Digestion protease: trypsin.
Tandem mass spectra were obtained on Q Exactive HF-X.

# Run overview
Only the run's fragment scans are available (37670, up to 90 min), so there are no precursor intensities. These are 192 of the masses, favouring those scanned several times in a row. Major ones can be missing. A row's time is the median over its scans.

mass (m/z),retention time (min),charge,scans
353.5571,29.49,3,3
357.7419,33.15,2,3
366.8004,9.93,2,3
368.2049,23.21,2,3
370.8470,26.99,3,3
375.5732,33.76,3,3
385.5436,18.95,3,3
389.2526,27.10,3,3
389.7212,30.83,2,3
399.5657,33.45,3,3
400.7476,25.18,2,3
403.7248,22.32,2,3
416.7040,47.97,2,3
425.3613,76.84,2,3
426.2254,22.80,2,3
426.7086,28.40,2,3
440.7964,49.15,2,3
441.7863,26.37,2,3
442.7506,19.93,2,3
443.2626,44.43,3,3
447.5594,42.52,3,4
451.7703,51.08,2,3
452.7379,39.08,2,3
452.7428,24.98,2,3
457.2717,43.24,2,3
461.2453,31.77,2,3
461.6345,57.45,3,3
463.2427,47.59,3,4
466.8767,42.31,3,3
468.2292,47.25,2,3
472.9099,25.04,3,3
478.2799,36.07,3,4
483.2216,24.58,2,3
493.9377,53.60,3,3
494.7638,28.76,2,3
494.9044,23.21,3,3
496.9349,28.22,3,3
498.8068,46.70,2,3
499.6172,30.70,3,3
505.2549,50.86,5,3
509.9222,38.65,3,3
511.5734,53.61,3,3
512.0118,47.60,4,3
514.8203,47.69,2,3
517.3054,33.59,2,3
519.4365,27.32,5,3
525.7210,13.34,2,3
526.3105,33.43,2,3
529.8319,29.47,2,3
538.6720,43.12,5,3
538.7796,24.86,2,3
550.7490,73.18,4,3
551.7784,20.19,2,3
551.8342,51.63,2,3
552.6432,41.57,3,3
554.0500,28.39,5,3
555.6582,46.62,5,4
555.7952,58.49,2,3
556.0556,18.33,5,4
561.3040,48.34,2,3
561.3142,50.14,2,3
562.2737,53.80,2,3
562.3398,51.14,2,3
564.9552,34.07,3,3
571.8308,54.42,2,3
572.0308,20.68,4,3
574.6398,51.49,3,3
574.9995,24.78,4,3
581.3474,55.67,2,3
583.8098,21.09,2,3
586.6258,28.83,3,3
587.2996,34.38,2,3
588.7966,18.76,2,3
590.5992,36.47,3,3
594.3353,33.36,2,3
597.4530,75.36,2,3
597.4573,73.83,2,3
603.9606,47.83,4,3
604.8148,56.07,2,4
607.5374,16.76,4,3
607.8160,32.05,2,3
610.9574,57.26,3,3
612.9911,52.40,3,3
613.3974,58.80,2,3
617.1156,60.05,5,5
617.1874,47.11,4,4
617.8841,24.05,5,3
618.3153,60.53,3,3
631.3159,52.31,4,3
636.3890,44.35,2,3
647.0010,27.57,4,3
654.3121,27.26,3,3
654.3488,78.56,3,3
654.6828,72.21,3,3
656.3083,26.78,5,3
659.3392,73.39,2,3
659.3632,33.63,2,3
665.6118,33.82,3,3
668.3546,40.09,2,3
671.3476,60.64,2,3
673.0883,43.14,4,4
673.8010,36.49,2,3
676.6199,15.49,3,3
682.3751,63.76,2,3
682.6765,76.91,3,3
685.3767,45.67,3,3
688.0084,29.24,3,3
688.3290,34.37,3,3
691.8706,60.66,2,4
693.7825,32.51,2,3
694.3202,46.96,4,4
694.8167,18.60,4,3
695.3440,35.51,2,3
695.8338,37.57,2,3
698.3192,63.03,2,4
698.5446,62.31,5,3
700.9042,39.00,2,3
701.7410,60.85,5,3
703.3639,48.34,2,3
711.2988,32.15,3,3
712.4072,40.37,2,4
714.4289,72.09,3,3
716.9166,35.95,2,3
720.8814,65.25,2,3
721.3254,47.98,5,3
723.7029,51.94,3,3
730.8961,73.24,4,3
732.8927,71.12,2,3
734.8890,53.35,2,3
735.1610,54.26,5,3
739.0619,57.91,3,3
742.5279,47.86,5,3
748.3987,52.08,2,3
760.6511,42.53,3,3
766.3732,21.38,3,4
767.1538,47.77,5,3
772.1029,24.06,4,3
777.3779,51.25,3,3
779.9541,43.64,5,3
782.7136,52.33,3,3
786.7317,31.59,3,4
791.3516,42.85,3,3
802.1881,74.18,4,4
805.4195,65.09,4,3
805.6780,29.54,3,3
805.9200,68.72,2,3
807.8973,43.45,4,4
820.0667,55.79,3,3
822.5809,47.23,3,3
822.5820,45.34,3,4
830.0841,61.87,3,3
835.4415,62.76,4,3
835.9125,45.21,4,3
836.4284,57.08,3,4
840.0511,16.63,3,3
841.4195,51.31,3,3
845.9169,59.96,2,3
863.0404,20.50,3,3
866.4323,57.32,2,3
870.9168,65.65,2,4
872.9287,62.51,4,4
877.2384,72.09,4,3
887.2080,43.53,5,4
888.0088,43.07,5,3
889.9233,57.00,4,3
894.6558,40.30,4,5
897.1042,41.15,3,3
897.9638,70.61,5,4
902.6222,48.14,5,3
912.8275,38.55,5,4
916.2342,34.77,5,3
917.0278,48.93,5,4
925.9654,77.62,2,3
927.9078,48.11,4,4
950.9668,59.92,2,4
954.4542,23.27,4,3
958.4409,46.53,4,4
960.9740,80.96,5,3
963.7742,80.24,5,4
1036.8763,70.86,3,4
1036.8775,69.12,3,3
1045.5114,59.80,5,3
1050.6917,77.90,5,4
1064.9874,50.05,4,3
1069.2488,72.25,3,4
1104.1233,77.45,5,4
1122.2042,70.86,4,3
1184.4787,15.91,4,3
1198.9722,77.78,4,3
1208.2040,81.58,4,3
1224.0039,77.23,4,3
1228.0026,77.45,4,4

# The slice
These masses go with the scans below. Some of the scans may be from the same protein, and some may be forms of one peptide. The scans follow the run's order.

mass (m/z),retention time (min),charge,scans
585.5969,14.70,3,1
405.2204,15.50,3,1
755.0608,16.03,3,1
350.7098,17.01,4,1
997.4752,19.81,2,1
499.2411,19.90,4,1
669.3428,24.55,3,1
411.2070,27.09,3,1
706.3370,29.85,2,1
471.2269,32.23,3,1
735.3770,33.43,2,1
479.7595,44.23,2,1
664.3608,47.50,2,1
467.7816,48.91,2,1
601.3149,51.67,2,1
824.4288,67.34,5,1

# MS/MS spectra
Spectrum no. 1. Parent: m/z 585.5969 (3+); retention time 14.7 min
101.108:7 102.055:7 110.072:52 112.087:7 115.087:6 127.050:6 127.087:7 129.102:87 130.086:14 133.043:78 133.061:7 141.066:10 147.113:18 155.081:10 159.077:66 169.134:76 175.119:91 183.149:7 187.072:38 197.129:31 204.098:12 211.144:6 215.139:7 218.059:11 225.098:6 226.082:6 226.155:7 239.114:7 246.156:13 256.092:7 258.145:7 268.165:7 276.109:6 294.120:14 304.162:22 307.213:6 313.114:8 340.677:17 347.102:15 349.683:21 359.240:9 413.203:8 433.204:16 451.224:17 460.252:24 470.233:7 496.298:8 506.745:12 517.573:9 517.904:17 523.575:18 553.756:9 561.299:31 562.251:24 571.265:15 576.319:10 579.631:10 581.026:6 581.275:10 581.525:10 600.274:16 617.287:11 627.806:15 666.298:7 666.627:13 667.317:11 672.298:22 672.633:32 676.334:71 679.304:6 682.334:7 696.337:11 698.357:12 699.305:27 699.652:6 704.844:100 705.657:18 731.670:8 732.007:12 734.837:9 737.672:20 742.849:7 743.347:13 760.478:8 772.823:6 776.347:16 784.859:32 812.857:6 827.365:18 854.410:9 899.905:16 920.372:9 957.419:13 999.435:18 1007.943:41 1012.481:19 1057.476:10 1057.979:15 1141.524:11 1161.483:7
Possible identities:
1. DAC[Carbamidomethyl]GPLEK[Carbamidomethyl]QHEEER: 0.90
Peak annotations:
m/z 704.844: y11 2+
m/z 175.119: y1
m/z 133.043: imm. C(cam)
m/z 676.334: y10 2+
m/z 159.077: a2
m/z 110.072: imm. H
m/z 187.072: b2
m/z 784.859: y12 2+
m/z 699.305: y5
m/z 562.251: y4
m/z 304.162: y2
m/z 1012.481: y7
m/z 523.575: y12 3+
m/z 827.365: y6
m/z 776.347: y12-NH3 2+
m/z 433.204: y3
m/z 627.806: y9 2+
m/z 347.102: b3
m/z 571.265: y8 2+
m/z 506.745: y7 2+
m/z 696.337: y11-NH3 2+
m/z 1141.524: y8
m/z 102.055: imm. E
m/z 112.087: imm. R-NH3
m/z 268.165: int. GPL
m/z 470.233: y11 3+

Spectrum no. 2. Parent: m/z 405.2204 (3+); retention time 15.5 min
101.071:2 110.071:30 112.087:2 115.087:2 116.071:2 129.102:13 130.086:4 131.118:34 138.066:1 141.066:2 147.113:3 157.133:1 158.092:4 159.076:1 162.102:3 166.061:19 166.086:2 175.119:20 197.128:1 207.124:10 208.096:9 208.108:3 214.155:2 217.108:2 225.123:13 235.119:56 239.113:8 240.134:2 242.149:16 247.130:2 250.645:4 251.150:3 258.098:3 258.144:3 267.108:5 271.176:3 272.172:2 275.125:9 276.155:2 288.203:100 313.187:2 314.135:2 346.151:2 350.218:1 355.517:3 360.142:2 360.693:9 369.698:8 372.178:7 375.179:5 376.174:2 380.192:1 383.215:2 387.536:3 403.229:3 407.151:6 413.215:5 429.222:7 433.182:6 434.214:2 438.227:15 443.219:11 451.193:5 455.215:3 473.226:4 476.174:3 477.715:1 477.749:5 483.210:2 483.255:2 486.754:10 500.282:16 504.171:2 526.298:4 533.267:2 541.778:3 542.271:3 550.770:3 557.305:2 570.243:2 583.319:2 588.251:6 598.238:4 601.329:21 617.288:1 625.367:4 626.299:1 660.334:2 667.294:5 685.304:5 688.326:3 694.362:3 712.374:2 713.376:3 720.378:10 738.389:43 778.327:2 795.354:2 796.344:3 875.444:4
Possible identities:
1. IQPHHTPDLR: 0.99
Peak annotations:
m/z 288.203: y2
m/z 235.119: int. PH
m/z 738.389: y6
m/z 110.071: imm. H
m/z 601.329: y5
m/z 175.119: y1
m/z 242.149: b2
m/z 500.282: y4
m/z 438.227: y7 2+
m/z 225.123: b2-NH3
m/z 207.124: int. PH-CO
m/z 486.754: y8 2+
m/z 720.378: y6-H2O
m/z 360.693: y6-H2O 2+
m/z 275.125: int. HH
m/z 369.698: y6 2+
m/z 239.113: int. HT
m/z 429.222: y7-H2O 2+
m/z 372.178: int. PHH
m/z 477.749: y8-H2O 2+
m/z 685.304: int. PHHTPD
m/z 451.193: int. HTPD
m/z 250.645: y4 2+
m/z 473.226: int. PHHT
m/z 875.444: y7
m/z 158.092: y1-NH3
m/z 542.271: y9-NH3 2+
m/z 541.778: y9-H2O 2+
m/z 271.176: y2-NH3
m/z 403.229: y3
m/z 455.215: b8-NH3 2+
m/z 314.135: int. TPD
m/z 583.319: y5-H2O
m/z 214.155: a2
m/z 101.071: imm. Q
m/z 112.087: imm. R-NH3
m/z 483.255: y4-NH3
m/z 376.174: int. HHT
m/z 247.130: int. HH-CO

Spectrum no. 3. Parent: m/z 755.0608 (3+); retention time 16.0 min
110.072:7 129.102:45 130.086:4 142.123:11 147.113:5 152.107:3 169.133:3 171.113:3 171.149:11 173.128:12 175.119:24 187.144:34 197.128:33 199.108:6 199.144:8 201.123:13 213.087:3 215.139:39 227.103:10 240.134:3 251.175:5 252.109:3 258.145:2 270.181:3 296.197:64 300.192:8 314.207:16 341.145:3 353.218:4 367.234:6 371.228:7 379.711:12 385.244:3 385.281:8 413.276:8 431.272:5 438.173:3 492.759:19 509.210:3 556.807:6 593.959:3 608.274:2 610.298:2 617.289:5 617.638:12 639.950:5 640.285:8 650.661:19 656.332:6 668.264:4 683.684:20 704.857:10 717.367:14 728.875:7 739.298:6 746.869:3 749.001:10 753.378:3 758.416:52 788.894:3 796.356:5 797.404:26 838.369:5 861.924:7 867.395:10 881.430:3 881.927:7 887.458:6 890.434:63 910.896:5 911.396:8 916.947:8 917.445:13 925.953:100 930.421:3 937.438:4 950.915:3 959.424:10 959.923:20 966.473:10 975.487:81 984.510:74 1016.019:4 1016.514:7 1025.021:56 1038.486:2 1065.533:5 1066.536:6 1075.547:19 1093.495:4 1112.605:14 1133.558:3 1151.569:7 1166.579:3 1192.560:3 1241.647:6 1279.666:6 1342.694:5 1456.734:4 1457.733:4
Possible identities:
1. ITVVAGEHNTEKPEPTEQKR: 0.99
Peak annotations:
m/z 925.953: y16 2+
m/z 975.487: y17 2+
m/z 984.510: y8
m/z 296.197: b3-H2O
m/z 890.434: y15 2+
m/z 1025.021: y18 2+
m/z 758.416: y6
m/z 215.139: b2
m/z 187.144: a2
m/z 197.128: b2-H2O
m/z 797.404: y13 2+
m/z 175.119: y1
m/z 683.684: y18 3+
m/z 1075.547: y19 2+
m/z 492.759: y8 2+
m/z 650.661: y17 3+
m/z 314.207: b3
m/z 717.367: y19 3+
m/z 1112.605: y9
m/z 201.123: int. TV
m/z 917.445: y16-NH3 2+
m/z 379.711: y6 2+
m/z 173.128: int. TV-CO
m/z 171.149: int. VV-CO
m/z 966.473: y17-H2O 2+
m/z 227.103: int. PE
m/z 300.192: int. TVV
m/z 385.281: a4
m/z 199.144: int. VV
m/z 916.947: b17 2+
m/z 413.276: b4
m/z 1016.514: y18-NH3 2+
m/z 1151.569: b11
m/z 728.875: y12 2+
m/z 861.924: y14 2+
m/z 110.072: imm. H
m/z 881.927: y15-NH3 2+
m/z 371.228: int. TVVA
m/z 556.807: y9 2+
m/z 887.458: y7
m/z 1279.666: b12
m/z 199.108: int. PT
m/z 1066.536: y19-H2O 2+
m/z 1241.647: y10
m/z 1342.694: y11
m/z 431.272: y3
m/z 1016.019: y18-H2O 2+
m/z 1457.733: y12 isotope
m/z 1456.734: y12
m/z 881.430: y15-H2O 2+
m/z 240.134: int. EK-H2O
m/z 788.894: y13-NH3 2+
m/z 1133.558: b11-H2O
m/z 270.181: int. VVA
m/z 252.109: int. HN
m/z 171.113: int. VA
m/z 438.173: int. GEHN
m/z 753.378: b14 2+
m/z 258.145: int. EK

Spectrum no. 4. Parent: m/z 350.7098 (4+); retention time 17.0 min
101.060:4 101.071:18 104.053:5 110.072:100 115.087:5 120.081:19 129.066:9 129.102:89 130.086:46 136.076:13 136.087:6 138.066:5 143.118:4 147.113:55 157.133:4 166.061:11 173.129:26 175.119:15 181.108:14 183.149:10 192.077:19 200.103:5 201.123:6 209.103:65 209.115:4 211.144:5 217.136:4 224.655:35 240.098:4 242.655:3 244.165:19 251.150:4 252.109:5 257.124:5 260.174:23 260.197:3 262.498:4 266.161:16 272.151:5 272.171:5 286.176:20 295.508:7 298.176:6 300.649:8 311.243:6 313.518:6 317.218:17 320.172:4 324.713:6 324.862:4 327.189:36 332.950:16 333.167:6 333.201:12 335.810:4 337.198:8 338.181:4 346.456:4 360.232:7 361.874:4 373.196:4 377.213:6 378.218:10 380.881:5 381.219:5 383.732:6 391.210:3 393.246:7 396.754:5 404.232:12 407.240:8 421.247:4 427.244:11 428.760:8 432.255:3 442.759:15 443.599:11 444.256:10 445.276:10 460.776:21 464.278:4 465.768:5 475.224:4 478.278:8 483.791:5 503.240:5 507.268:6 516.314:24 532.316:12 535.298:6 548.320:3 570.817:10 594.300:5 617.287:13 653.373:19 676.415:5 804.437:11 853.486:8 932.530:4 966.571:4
Possible identities:
1. AHKPLSIHAQGIK: 0.99
Peak annotations:
m/z 110.072: imm. H
m/z 129.102: y1-H2O
m/z 209.103: b2
m/z 147.113: y1
m/z 130.086: y1-NH3
m/z 327.189: y6 2+
m/z 173.129: int. LS-CO
m/z 516.314: y5
m/z 653.373: y6
m/z 101.071: imm. Q
m/z 317.218: y3
m/z 332.950: y12 4+
m/z 266.161: int. HK
m/z 442.759: b8 2+
m/z 181.108: a2
m/z 333.201: y12 4+ isotope
m/z 532.316: y10 2+
m/z 427.244: y8 2+
m/z 443.599: y12 3+
m/z 183.149: int. PL-CO
m/z 445.276: y4
m/z 570.817: b11 2+
m/z 853.486: y8
m/z 478.278: b9 2+
m/z 337.198: b3
m/z 295.508: b8 3+
m/z 201.123: int. LS
m/z 298.176: int. PLS
m/z 383.732: y7 2+
m/z 381.219: b11 3+ isotope
m/z 211.144: int. PL
m/z 380.881: b11 3+
m/z 483.791: y9 2+
m/z 257.124: int. AQG
m/z 200.103: int. AQ
m/z 966.571: y9
m/z 346.456: p-NH3 4+
m/z 361.874: b10 3+
m/z 320.172: b3-NH3
m/z 251.150: int. IH
m/z 338.181: int. SIH
m/z 209.115: b4-NH3 2+
m/z 260.197: y2
m/z 548.320: int. PLSIH

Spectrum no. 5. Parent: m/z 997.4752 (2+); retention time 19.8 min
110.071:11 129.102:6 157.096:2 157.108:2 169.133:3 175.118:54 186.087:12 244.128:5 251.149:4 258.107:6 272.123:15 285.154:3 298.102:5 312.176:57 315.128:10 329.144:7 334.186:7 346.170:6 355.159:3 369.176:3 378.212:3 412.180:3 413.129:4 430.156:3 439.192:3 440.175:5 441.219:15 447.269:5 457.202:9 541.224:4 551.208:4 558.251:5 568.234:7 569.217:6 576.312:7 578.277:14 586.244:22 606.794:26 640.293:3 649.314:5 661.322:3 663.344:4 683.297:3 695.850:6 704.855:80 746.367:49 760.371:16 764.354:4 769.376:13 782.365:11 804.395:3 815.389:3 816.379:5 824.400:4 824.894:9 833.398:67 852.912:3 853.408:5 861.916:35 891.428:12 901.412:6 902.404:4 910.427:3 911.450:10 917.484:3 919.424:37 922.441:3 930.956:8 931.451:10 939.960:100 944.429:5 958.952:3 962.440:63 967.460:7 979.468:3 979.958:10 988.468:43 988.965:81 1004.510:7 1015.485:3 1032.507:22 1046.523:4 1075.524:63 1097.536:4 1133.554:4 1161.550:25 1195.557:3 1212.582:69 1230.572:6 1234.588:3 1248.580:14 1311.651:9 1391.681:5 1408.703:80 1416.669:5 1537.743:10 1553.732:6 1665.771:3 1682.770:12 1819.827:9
Possible identities:
1. DGVGQEPVHLESPAHEHR: 0.99
Peak annotations:
m/z 939.960: y17 2+
m/z 988.965: p-NH3 2+
m/z 1408.703: y12
m/z 704.855: y12 2+
m/z 1212.582: y10
m/z 833.398: y7
m/z 1075.524: y9
m/z 962.440: y8
m/z 312.176: y2
m/z 175.118: y1
m/z 746.367: y6
m/z 988.468: p-H2O 2+
m/z 919.424: b9
m/z 861.916: y15 2+
m/z 606.794: y10 2+
m/z 1161.550: b11
m/z 1032.507: b10
m/z 586.244: b6
m/z 760.371: y13-H2O 2+
m/z 441.219: y3
m/z 272.123: b3
m/z 578.277: y4
m/z 1248.580: b12
m/z 769.376: y13 2+
m/z 891.428: a9
m/z 186.087: int. GQ
m/z 1682.770: b16
m/z 782.365: b8
m/z 110.071: imm. H
m/z 931.451: y17-NH3 2+
m/z 911.450: y16 2+
m/z 1537.743: y13
m/z 315.128: int. GQE
m/z 457.202: b5
m/z 1819.827: b17
m/z 1311.651: y11
m/z 824.894: y14-NH3 2+
m/z 930.956: y17-H2O 2+
m/z 568.234: b6-H2O
m/z 334.186: int. PVH
m/z 329.144: b4
m/z 576.312: int. PVHLE
m/z 1004.510: a10
m/z 569.217: b6-NH3
m/z 901.412: b9-H2O
m/z 1553.732: b15
m/z 129.102: int. GV-CO
m/z 1230.572: b12-H2O
m/z 258.107: int. QE
m/z 695.850: y12-H2O 2+
m/z 440.175: b5-NH3
m/z 1416.669: b14
m/z 944.429: y8-H2O
m/z 853.408: y15-NH3 2+
m/z 447.269: int. PVHL
m/z 649.314: y5
m/z 558.251: a6
m/z 816.379: y7-NH3
m/z 244.128: a3
m/z 1391.681: y12-NH3
m/z 824.400: y14-H2O 2+
m/z 902.404: b9-NH3
m/z 764.354: b8-H2O
m/z 1133.554: a11
m/z 663.344: int. PVHLES
m/z 251.149: int. HL
m/z 852.912: y15-H2O 2+
m/z 412.180: int. GQEP
m/z 815.389: y7-H2O
m/z 1195.557: y10-NH3
m/z 355.159: int. QEP
m/z 439.192: b5-H2O
m/z 683.297: b7
m/z 1015.485: b10-NH3
m/z 285.154: int. VGQ
m/z 157.096: int. GV
m/z 157.108: y1-H2O

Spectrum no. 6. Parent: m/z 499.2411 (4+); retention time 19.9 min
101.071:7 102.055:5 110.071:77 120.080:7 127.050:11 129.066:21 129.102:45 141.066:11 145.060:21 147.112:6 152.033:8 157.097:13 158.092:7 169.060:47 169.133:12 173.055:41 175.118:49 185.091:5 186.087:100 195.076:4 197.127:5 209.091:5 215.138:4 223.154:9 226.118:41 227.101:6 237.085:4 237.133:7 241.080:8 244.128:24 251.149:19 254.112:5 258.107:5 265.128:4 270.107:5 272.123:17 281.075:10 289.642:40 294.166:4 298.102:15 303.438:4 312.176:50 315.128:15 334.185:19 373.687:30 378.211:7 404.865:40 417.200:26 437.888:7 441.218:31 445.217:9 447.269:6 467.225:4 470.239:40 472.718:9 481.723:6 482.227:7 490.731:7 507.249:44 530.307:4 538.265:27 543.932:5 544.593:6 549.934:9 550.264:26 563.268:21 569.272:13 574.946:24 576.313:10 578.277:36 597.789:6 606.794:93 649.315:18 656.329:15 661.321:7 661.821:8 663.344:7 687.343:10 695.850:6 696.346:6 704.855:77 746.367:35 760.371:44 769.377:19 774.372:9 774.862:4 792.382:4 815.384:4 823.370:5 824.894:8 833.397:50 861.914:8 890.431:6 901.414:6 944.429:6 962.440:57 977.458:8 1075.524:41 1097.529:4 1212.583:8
Same neutral mass as scan 5, in a different charge state and at about the same time. Recurring here: scan 5's y7, y8, y9, y10, y10 2+, y12 2+, y13 2+ and y15 2+.
Possible identities:
1. DGVGQEPVHLESPAHEHR: 0.99
Peak annotations:
m/z 186.087: int. GQ
m/z 606.794: y10 2+
m/z 110.071: imm. H
m/z 704.855: y12 2+
m/z 962.440: y8
m/z 833.397: y7
m/z 312.176: y2
m/z 175.118: y1
m/z 129.102: int. GV-CO
m/z 760.371: y13-H2O 2+
m/z 173.055: b2
m/z 1075.524: y9
m/z 470.239: y12 3+
m/z 289.642: y4 2+
m/z 404.865: y10 3+
m/z 578.277: y4
m/z 746.367: y6
m/z 441.218: y3
m/z 373.687: y6 2+
m/z 538.265: y9 2+
m/z 417.200: y7 2+
m/z 244.128: a3
m/z 574.946: y15 3+
m/z 145.060: a2
m/z 334.185: int. PVH
m/z 251.149: int. HL
m/z 769.377: y13 2+
m/z 649.315: y5
m/z 272.123: b3
m/z 656.329: y11 2+
m/z 315.128: int. GQE
m/z 157.097: int. GV
m/z 169.133: int. PV-CO
m/z 576.313: int. PVHLE
m/z 223.154: int. HL-CO
m/z 472.718: y8-H2O 2+
m/z 861.914: y15 2+
m/z 824.894: y14-NH3 2+
m/z 1212.583: y10
m/z 158.092: y1-NH3
m/z 437.888: y11 3+
m/z 101.071: imm. Q
m/z 663.344: int. PVHLES
m/z 482.227: y8 2+ isotope
m/z 237.133: int. VH
m/z 944.429: y8-H2O
m/z 696.346: y12-NH3 2+
m/z 901.414: b9-H2O
m/z 597.789: y10-H2O 2+
m/z 695.850: y12-H2O 2+
m/z 481.723: y8 2+
m/z 227.101: int. EP
m/z 447.269: int. PVHL
m/z 102.055: imm. E
m/z 209.091: int. EP-H2O
m/z 197.127: int. PV
m/z 185.091: int. SP
m/z 254.112: b3-H2O
m/z 258.107: int. QE
m/z 815.384: y7-H2O
m/z 294.166: y2-H2O
m/z 467.225: int. HLES

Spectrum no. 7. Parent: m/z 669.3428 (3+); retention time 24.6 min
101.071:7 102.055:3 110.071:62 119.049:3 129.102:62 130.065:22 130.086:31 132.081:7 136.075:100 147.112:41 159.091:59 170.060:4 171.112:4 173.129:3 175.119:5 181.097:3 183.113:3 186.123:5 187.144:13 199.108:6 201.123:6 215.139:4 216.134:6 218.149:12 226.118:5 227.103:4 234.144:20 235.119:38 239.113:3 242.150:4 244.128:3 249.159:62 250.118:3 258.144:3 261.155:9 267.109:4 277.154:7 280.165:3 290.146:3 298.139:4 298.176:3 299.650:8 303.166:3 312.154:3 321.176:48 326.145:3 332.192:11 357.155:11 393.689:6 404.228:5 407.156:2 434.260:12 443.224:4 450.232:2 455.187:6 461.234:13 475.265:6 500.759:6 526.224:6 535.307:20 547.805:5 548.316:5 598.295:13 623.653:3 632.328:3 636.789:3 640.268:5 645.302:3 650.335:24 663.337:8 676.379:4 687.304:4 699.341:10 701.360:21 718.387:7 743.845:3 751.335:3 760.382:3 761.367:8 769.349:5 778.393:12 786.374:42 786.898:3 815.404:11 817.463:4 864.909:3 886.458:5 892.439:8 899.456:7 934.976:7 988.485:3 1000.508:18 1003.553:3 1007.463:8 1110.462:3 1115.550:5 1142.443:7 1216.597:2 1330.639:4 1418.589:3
Possible identities:
1. HPTVLQNTDGKNPEAWAK: 0.99
Peak annotations:
m/z 129.102: y1-H2O
m/z 110.071: imm. H
m/z 159.091: imm. W
m/z 147.112: y1
m/z 235.119: b2
m/z 130.086: y1-NH3
m/z 701.360: y6
m/z 1000.508: y9
m/z 218.149: y2
m/z 815.404: y7
m/z 663.337: p-H2O 3+
m/z 934.976: y17 2+
m/z 101.071: imm. Q
m/z 475.265: y4
m/z 500.759: y9 2+
m/z 201.123: y2-NH3
m/z 1115.550: y10
m/z 404.228: y3
m/z 548.316: b5
m/z 886.458: y16 2+
m/z 298.139: int. PEA
m/z 676.379: b6
m/z 1330.639: y12
m/z 298.176: int. PTV
m/z 280.165: int. PTV-H2O
m/z 102.055: imm. E
m/z 988.485: b9-H2O
m/z 623.653: y17 3+
m/z 1216.597: y11

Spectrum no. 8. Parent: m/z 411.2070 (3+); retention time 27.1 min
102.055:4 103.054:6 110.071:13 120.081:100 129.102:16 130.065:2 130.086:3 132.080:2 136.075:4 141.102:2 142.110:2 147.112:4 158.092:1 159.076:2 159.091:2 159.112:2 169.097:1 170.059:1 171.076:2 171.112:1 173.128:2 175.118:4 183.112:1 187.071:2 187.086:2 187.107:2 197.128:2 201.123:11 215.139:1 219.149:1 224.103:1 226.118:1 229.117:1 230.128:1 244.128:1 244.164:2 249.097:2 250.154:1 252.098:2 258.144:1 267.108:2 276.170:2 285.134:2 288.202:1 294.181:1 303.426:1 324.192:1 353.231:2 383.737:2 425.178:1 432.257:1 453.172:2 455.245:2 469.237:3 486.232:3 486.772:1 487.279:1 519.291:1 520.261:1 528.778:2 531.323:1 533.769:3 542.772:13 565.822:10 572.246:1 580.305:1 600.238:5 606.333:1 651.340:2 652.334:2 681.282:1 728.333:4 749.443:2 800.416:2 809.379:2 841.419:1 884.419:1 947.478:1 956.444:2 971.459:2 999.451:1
Possible identities:
1. LFSQGHDVSNK: 0.80
Peak annotations:
m/z 120.081: imm. F
m/z 129.102: y1-H2O
m/z 110.071: imm. H
m/z 147.112: y1
m/z 130.086: y1-NH3
m/z 486.232: b9 2+
m/z 187.107: int. VS
m/z 971.459: b9
m/z 159.112: int. VS-CO
m/z 169.097: int. VS-H2O
m/z 244.128: y2-NH3
m/z 884.419: b8

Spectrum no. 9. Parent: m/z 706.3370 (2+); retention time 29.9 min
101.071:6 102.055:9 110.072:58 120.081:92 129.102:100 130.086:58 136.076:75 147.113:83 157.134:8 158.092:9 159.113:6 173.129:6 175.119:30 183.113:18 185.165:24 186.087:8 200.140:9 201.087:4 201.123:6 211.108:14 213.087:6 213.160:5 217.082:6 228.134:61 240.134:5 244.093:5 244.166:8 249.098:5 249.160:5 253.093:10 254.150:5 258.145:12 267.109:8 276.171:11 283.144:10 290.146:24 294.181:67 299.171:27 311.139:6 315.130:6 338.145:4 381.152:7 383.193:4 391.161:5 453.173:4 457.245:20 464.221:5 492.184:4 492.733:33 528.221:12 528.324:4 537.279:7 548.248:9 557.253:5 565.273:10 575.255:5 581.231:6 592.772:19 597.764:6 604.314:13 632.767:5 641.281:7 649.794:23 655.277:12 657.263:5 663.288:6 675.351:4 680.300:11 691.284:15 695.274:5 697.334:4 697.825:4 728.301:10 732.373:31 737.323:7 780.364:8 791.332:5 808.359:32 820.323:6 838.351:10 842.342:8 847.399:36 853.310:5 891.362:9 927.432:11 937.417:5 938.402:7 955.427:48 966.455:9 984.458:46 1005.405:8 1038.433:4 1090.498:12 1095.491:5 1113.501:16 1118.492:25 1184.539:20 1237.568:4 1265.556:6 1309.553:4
Possible identities:
1. LNAEHDGAFYFK: 0.99
Peak annotations:
m/z 129.102: y1-H2O
m/z 120.081: imm. F
m/z 147.113: y1
m/z 136.076: imm. Y
m/z 294.181: y2
m/z 228.134: b2
m/z 130.086: y1-NH3
m/z 110.072: imm. H
m/z 955.427: b9
m/z 984.458: y8
m/z 847.399: y7
m/z 492.733: y8 2+
m/z 808.359: b8
m/z 732.373: y6
m/z 299.171: b3
m/z 1118.492: b10
m/z 649.794: y11 2+
m/z 457.245: y3
m/z 1184.539: y10
m/z 592.772: y10 2+
m/z 1113.501: y9
m/z 211.108: b2-NH3
m/z 604.314: y4
m/z 1090.498: a10
m/z 927.432: a9
m/z 680.300: b6
m/z 276.171: y2-H2O
m/z 565.273: b5
m/z 253.093: int. HD
m/z 283.144: int. FY-CO
m/z 548.248: b5-NH3
m/z 102.055: imm. E
m/z 966.455: y8-H2O
m/z 200.140: a2
m/z 158.092: int. NA-CO
m/z 186.087: int. NA
m/z 267.109: int. EH
m/z 780.364: a8
m/z 938.402: b9-NH3
m/z 537.279: a5
m/z 381.152: int. HDGA
m/z 737.323: b7
m/z 641.281: y11-NH3 2+
m/z 1265.556: b11
m/z 315.130: int. NAE
m/z 311.139: int. FY
m/z 244.093: int. DGA
m/z 557.253: y9 2+
m/z 1095.491: y9-H2O
m/z 791.332: b8-NH3
m/z 249.098: int. EH-H2O
m/z 391.161: int. DGAF
m/z 937.417: b9-H2O
m/z 675.351: y5
m/z 697.334: p-H2O 2+
m/z 697.825: p-NH3 2+
m/z 1237.568: a11
m/z 453.173: int. AEHD
m/z 201.087: int. AE
m/z 338.145: int. AEH

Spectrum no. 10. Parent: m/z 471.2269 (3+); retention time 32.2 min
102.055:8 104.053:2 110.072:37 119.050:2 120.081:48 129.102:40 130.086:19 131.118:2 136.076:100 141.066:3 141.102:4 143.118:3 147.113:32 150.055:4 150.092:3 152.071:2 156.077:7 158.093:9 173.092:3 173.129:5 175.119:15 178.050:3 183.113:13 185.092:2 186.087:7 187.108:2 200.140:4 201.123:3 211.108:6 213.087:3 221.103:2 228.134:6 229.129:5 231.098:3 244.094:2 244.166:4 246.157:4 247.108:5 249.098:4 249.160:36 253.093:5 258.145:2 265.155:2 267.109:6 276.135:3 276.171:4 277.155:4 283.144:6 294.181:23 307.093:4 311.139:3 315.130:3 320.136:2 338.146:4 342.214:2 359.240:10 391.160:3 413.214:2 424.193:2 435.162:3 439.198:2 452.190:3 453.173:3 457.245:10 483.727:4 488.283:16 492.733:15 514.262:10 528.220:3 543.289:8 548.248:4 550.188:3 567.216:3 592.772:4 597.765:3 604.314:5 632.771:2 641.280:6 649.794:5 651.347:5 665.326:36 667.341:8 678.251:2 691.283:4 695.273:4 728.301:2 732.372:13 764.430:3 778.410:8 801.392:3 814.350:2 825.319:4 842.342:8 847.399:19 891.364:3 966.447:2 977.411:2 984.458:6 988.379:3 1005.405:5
Same neutral mass as scan 9, at another charge, but 2 min later. Shared peaks include scan 9's y3, y4, y6, y7, y8, y8 2+, y10 2+ and y11 2+.
Possible identities:
1. LNAEHDGAFYFK: 0.99
Peak annotations:
m/z 136.076: imm. Y
m/z 120.081: imm. F
m/z 129.102: y1-H2O
m/z 110.072: imm. H
m/z 147.113: y1
m/z 294.181: y2
m/z 847.399: y7
m/z 130.086: y1-NH3
m/z 492.733: y8 2+
m/z 732.372: y6
m/z 457.245: y3
m/z 158.093: int. NA-CO
m/z 102.055: imm. E
m/z 186.087: int. NA
m/z 211.108: b2-NH3
m/z 984.458: y8
m/z 283.144: b5 2+
m/z 228.134: b2
m/z 641.280: y11-NH3 2+
m/z 267.109: int. EH
m/z 649.794: y11 2+
m/z 604.314: y4
m/z 253.093: int. HD
m/z 229.129: y3 2+
m/z 249.098: int. EH-H2O
m/z 592.772: y10 2+
m/z 483.727: y8-H2O 2+
m/z 277.155: y2-NH3
m/z 276.171: y2-H2O
m/z 548.248: b5-NH3
m/z 200.140: a2
m/z 338.146: int. AEH
m/z 315.130: int. NAE
m/z 452.190: int. NAEH
m/z 453.173: int. AEHD
m/z 311.139: int. FY
m/z 391.160: int. DGAF
m/z 276.135: int. GAF
m/z 966.447: y8-H2O
m/z 244.094: int. DGA
m/z 320.136: int. AEH-H2O
m/z 439.198: int. GAFY

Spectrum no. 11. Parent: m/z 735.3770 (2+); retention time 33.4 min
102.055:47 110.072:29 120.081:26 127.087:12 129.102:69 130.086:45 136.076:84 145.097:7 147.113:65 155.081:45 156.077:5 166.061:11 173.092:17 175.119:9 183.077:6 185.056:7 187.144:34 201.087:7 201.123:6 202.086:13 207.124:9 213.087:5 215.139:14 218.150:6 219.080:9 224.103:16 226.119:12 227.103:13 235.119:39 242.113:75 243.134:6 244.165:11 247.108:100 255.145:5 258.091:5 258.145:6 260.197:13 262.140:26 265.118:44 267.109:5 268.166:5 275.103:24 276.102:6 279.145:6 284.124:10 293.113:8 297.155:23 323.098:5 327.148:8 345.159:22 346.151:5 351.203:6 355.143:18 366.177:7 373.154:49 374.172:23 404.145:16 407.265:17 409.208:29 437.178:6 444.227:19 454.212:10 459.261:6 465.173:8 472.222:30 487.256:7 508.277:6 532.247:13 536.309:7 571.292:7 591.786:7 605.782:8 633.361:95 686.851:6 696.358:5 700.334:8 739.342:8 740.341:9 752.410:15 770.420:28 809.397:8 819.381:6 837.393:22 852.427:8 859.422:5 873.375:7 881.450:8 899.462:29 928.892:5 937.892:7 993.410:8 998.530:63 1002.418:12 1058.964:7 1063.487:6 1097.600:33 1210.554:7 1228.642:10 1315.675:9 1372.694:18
Possible identities:
1. PGSMVVEHPEFLK: 0.99
Peak annotations:
m/z 633.361: y5
m/z 242.113: b3
m/z 129.102: y1-H2O
m/z 147.113: y1
m/z 998.530: y8
m/z 373.154: b4
m/z 102.055: imm. E
m/z 155.081: b2
m/z 130.086: y1-NH3
m/z 235.119: int. HP
m/z 1097.600: y9
m/z 472.222: b5
m/z 110.072: imm. H
m/z 899.462: y7
m/z 770.420: y6
m/z 120.081: imm. F
m/z 374.172: int. PEF
m/z 837.393: b8
m/z 345.159: a4
m/z 444.227: a5
m/z 355.143: b4-H2O
m/z 1372.694: y12
m/z 407.265: y3
m/z 224.103: b3-H2O
m/z 752.410: y6-H2O
m/z 227.103: int. PE
m/z 260.197: y2
m/z 532.247: b10 2+
m/z 127.087: a2
m/z 1228.642: y10
m/z 454.212: b5-H2O
m/z 207.124: int. HP-CO
m/z 1315.675: y11
m/z 219.080: int. SM
m/z 700.334: b7
m/z 605.782: b11 2+
m/z 809.397: a8
m/z 881.450: y7-H2O
m/z 571.292: b6
m/z 1210.554: b11
m/z 536.309: y4
m/z 366.177: int. VEH
m/z 487.256: int. PEFL
m/z 819.381: b8-H2O
m/z 276.102: int. GSM
m/z 686.851: y12 2+
m/z 1063.487: b10
m/z 267.109: int. EH
m/z 258.091: int. GSM-H2O

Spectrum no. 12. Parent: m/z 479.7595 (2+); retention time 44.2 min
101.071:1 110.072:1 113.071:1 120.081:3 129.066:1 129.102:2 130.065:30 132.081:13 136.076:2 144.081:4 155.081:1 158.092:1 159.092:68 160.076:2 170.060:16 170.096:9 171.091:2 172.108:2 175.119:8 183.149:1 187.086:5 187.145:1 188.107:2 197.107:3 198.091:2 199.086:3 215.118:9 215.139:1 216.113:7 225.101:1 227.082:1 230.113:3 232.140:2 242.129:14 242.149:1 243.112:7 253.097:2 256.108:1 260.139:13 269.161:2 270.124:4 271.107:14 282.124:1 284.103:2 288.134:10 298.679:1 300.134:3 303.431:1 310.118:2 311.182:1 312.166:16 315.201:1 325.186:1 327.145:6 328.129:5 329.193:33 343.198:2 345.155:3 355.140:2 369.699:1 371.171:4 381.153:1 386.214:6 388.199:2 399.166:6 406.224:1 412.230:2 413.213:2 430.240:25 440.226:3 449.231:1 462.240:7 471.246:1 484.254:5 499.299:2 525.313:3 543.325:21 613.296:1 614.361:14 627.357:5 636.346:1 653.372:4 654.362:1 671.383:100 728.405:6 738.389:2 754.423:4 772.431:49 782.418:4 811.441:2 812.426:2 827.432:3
Possible identities:
1. WTGALTPGR: 0.99
Peak annotations:
m/z 671.383: y7
m/z 159.092: imm. W
m/z 772.431: y8
m/z 329.193: y3
m/z 430.240: y4
m/z 543.325: y5
m/z 312.166: y3-NH3
m/z 614.361: y6
m/z 260.139: a2
m/z 288.134: b2
m/z 175.119: y1
m/z 327.145: b3-H2O
m/z 653.372: y7-H2O
m/z 270.124: b2-H2O
m/z 754.423: y8-H2O
m/z 230.113: int. TGA
m/z 525.313: y5-H2O
m/z 345.155: b3
m/z 413.213: y4-NH3
m/z 412.230: y4-H2O
m/z 343.198: int. TGAL
m/z 232.140: y2
m/z 654.362: y7-NH3
m/z 215.139: int. LT
m/z 101.071: int. GA-CO
m/z 155.081: int. PG
m/z 242.149: int. GAL
m/z 158.092: y1-NH3
m/z 187.145: int. LT-CO
m/z 298.679: y6-H2O 2+
m/z 129.066: int. GA
m/z 311.182: y3-H2O
m/z 471.246: p-NH3 2+

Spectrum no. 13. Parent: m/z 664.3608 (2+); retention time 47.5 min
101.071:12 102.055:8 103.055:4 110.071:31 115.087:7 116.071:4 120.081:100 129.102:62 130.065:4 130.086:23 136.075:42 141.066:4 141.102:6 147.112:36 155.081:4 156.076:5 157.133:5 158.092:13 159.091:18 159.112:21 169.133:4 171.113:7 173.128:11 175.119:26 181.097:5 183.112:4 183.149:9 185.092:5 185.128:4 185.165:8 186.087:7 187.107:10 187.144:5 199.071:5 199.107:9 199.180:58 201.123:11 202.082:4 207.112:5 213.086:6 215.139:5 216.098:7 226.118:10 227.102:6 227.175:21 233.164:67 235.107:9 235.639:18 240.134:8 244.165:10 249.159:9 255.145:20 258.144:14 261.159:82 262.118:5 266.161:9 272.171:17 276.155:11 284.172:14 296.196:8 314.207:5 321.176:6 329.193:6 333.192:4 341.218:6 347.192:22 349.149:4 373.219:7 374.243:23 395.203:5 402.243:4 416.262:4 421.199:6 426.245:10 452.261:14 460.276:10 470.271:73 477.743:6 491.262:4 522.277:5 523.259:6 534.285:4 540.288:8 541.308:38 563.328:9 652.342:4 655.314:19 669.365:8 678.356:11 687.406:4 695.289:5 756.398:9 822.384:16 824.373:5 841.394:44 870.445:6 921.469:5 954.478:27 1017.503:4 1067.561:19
Possible identities:
1. LFLLWDQQHK: 0.99
Peak annotations:
m/z 120.081: imm. F
m/z 261.159: b2
m/z 233.164: a2
m/z 129.102: y1-H2O
m/z 841.394: y6
m/z 147.112: y1
m/z 110.071: imm. H
m/z 954.478: y7
m/z 374.243: b3
m/z 130.086: y1-NH3
m/z 655.314: y5
m/z 1067.561: y8
m/z 159.091: imm. W
m/z 284.172: y2
m/z 101.071: imm. Q
m/z 266.161: y2-H2O
m/z 540.288: y4
m/z 421.199: y6 2+
m/z 523.259: y4-NH3
m/z 477.743: y7 2+
m/z 522.277: y4-H2O
m/z 395.203: y3-NH3
m/z 824.373: y6-NH3
m/z 534.285: y8 2+

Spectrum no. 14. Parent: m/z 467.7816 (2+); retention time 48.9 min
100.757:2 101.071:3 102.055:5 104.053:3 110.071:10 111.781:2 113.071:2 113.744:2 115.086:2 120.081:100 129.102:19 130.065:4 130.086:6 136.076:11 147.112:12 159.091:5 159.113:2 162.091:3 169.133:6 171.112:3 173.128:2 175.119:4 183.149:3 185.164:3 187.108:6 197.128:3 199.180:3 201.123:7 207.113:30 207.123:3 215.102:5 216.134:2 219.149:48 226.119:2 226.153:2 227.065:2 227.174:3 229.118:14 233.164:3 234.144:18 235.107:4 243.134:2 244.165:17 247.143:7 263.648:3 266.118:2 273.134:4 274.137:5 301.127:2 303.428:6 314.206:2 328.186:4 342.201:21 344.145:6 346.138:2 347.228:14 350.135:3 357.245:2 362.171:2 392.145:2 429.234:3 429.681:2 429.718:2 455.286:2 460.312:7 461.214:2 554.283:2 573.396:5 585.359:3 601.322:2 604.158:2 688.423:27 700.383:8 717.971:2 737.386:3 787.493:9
Possible identities:
1. FVDLLLSK: 0.99
Peak annotations:
m/z 120.081: imm. F
m/z 219.149: a2
m/z 688.423: y6
m/z 342.201: int. DLL
m/z 129.102: y1-H2O
m/z 234.144: y2
m/z 347.228: y3
m/z 229.118: int. DL
m/z 147.112: y1
m/z 787.493: y7
m/z 460.312: y4
m/z 247.143: b2
m/z 201.123: int. LS
m/z 130.086: y1-NH3
m/z 187.108: int. VD-CO
m/z 573.396: y5
m/z 215.102: int. VD
m/z 328.186: int. VDL
m/z 227.174: int. LL
m/z 199.180: int. LL-CO
m/z 455.286: int. DLLL
m/z 362.171: b3
m/z 216.134: y2-H2O
m/z 173.128: int. LS-CO
m/z 314.206: int. LLS

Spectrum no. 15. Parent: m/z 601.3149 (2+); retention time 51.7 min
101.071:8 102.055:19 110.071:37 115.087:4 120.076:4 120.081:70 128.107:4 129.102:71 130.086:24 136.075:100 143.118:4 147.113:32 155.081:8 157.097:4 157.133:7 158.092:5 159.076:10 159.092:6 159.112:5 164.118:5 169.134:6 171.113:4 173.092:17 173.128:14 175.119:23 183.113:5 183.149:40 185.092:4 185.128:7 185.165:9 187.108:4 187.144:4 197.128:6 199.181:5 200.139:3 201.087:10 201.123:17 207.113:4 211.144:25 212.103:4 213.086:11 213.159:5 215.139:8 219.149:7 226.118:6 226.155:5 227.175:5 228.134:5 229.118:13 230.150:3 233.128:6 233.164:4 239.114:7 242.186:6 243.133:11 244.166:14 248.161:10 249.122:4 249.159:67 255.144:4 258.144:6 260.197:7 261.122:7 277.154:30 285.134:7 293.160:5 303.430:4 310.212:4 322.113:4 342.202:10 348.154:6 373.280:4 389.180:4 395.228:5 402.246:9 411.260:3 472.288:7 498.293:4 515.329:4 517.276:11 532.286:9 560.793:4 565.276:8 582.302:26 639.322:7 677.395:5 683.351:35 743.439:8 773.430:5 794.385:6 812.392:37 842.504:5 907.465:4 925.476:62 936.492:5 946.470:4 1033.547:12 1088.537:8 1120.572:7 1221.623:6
Possible identities:
1. LYLETPYFR: 0.99
Peak annotations:
m/z 136.075: imm. Y
m/z 120.081: imm. F
m/z 249.159: a2
m/z 925.476: y7
m/z 812.392: y6
m/z 683.351: y5
m/z 277.154: b2
m/z 582.302: y4
m/z 175.119: y1
m/z 102.055: imm. E
m/z 1088.537: y8
m/z 565.276: y4-NH3
m/z 794.385: y6-H2O
m/z 158.092: y1-NH3
m/z 907.465: y7-H2O

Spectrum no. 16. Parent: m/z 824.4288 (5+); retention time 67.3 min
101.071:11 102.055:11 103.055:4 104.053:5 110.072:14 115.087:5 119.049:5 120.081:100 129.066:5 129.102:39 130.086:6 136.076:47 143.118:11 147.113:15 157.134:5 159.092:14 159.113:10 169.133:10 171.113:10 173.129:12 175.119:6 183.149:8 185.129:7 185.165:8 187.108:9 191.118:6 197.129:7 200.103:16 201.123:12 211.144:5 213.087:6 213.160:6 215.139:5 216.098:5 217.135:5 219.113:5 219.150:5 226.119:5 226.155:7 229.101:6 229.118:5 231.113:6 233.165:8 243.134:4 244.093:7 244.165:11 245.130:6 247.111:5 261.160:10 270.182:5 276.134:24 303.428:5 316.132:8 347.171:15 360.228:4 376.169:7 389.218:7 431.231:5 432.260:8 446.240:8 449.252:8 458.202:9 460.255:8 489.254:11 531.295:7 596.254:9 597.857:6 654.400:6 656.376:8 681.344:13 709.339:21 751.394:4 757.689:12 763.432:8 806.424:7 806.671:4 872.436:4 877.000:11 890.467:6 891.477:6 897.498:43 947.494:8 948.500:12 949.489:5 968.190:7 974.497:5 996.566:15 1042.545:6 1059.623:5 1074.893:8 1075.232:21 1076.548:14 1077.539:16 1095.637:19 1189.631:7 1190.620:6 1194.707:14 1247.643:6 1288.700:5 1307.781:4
Possible identities:
1. GAFLAASDQELDC[Carbamidomethyl]DVLRLEYVGGISMLVVVPHKLSGMK: 0.90
Peak annotations:
m/z 120.081: imm. F
m/z 136.076: imm. Y
m/z 897.498: y8
m/z 129.102: y1-H2O
m/z 276.134: b3
m/z 1095.637: y10
m/z 996.566: y9
m/z 147.113: y1
m/z 110.072: imm. H
m/z 1194.707: y11
m/z 102.055: imm. E
m/z 101.071: a2
m/z 877.000: y17 2+
m/z 460.255: b5
m/z 763.432: y14 2+
m/z 449.252: y8 2+
m/z 432.260: a5
m/z 389.218: b4
m/z 531.295: b6
m/z 654.400: y12 2+
m/z 597.857: y11 2+
m/z 130.086: y1-NH3
m/z 129.066: b2
m/z 104.053: imm. M
m/z 431.231: int. SMLV
m/z 1307.781: y12

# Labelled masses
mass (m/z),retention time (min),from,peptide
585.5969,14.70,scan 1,DAC[Carbamidomethyl]GPLEK[Carbamidomethyl]QHEEER
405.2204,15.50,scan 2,IQPHHTPDLR
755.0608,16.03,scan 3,ITVVAGEHNTEKPEPTEQKR
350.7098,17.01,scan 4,AHKPLSIHAQGIK
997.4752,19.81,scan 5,DGVGQEPVHLESPAHEHR
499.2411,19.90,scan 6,DGVGQEPVHLESPAHEHR
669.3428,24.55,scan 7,HPTVLQNTDGKNPEAWAK
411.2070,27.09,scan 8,LFSQGHDVSNK (uncertain)
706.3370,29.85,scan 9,LNAEHDGAFYFK
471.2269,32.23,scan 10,LNAEHDGAFYFK
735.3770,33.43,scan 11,PGSMVVEHPEFLK
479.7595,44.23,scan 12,WTGALTPGR
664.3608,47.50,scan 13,LFLLWDQQHK
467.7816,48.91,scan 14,FVDLLLSK
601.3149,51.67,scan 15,LYLETPYFR
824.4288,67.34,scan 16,GAFLAASDQELDC[Carbamidomethyl]DVLRLEYVGGISMLVVVPHKLSGMK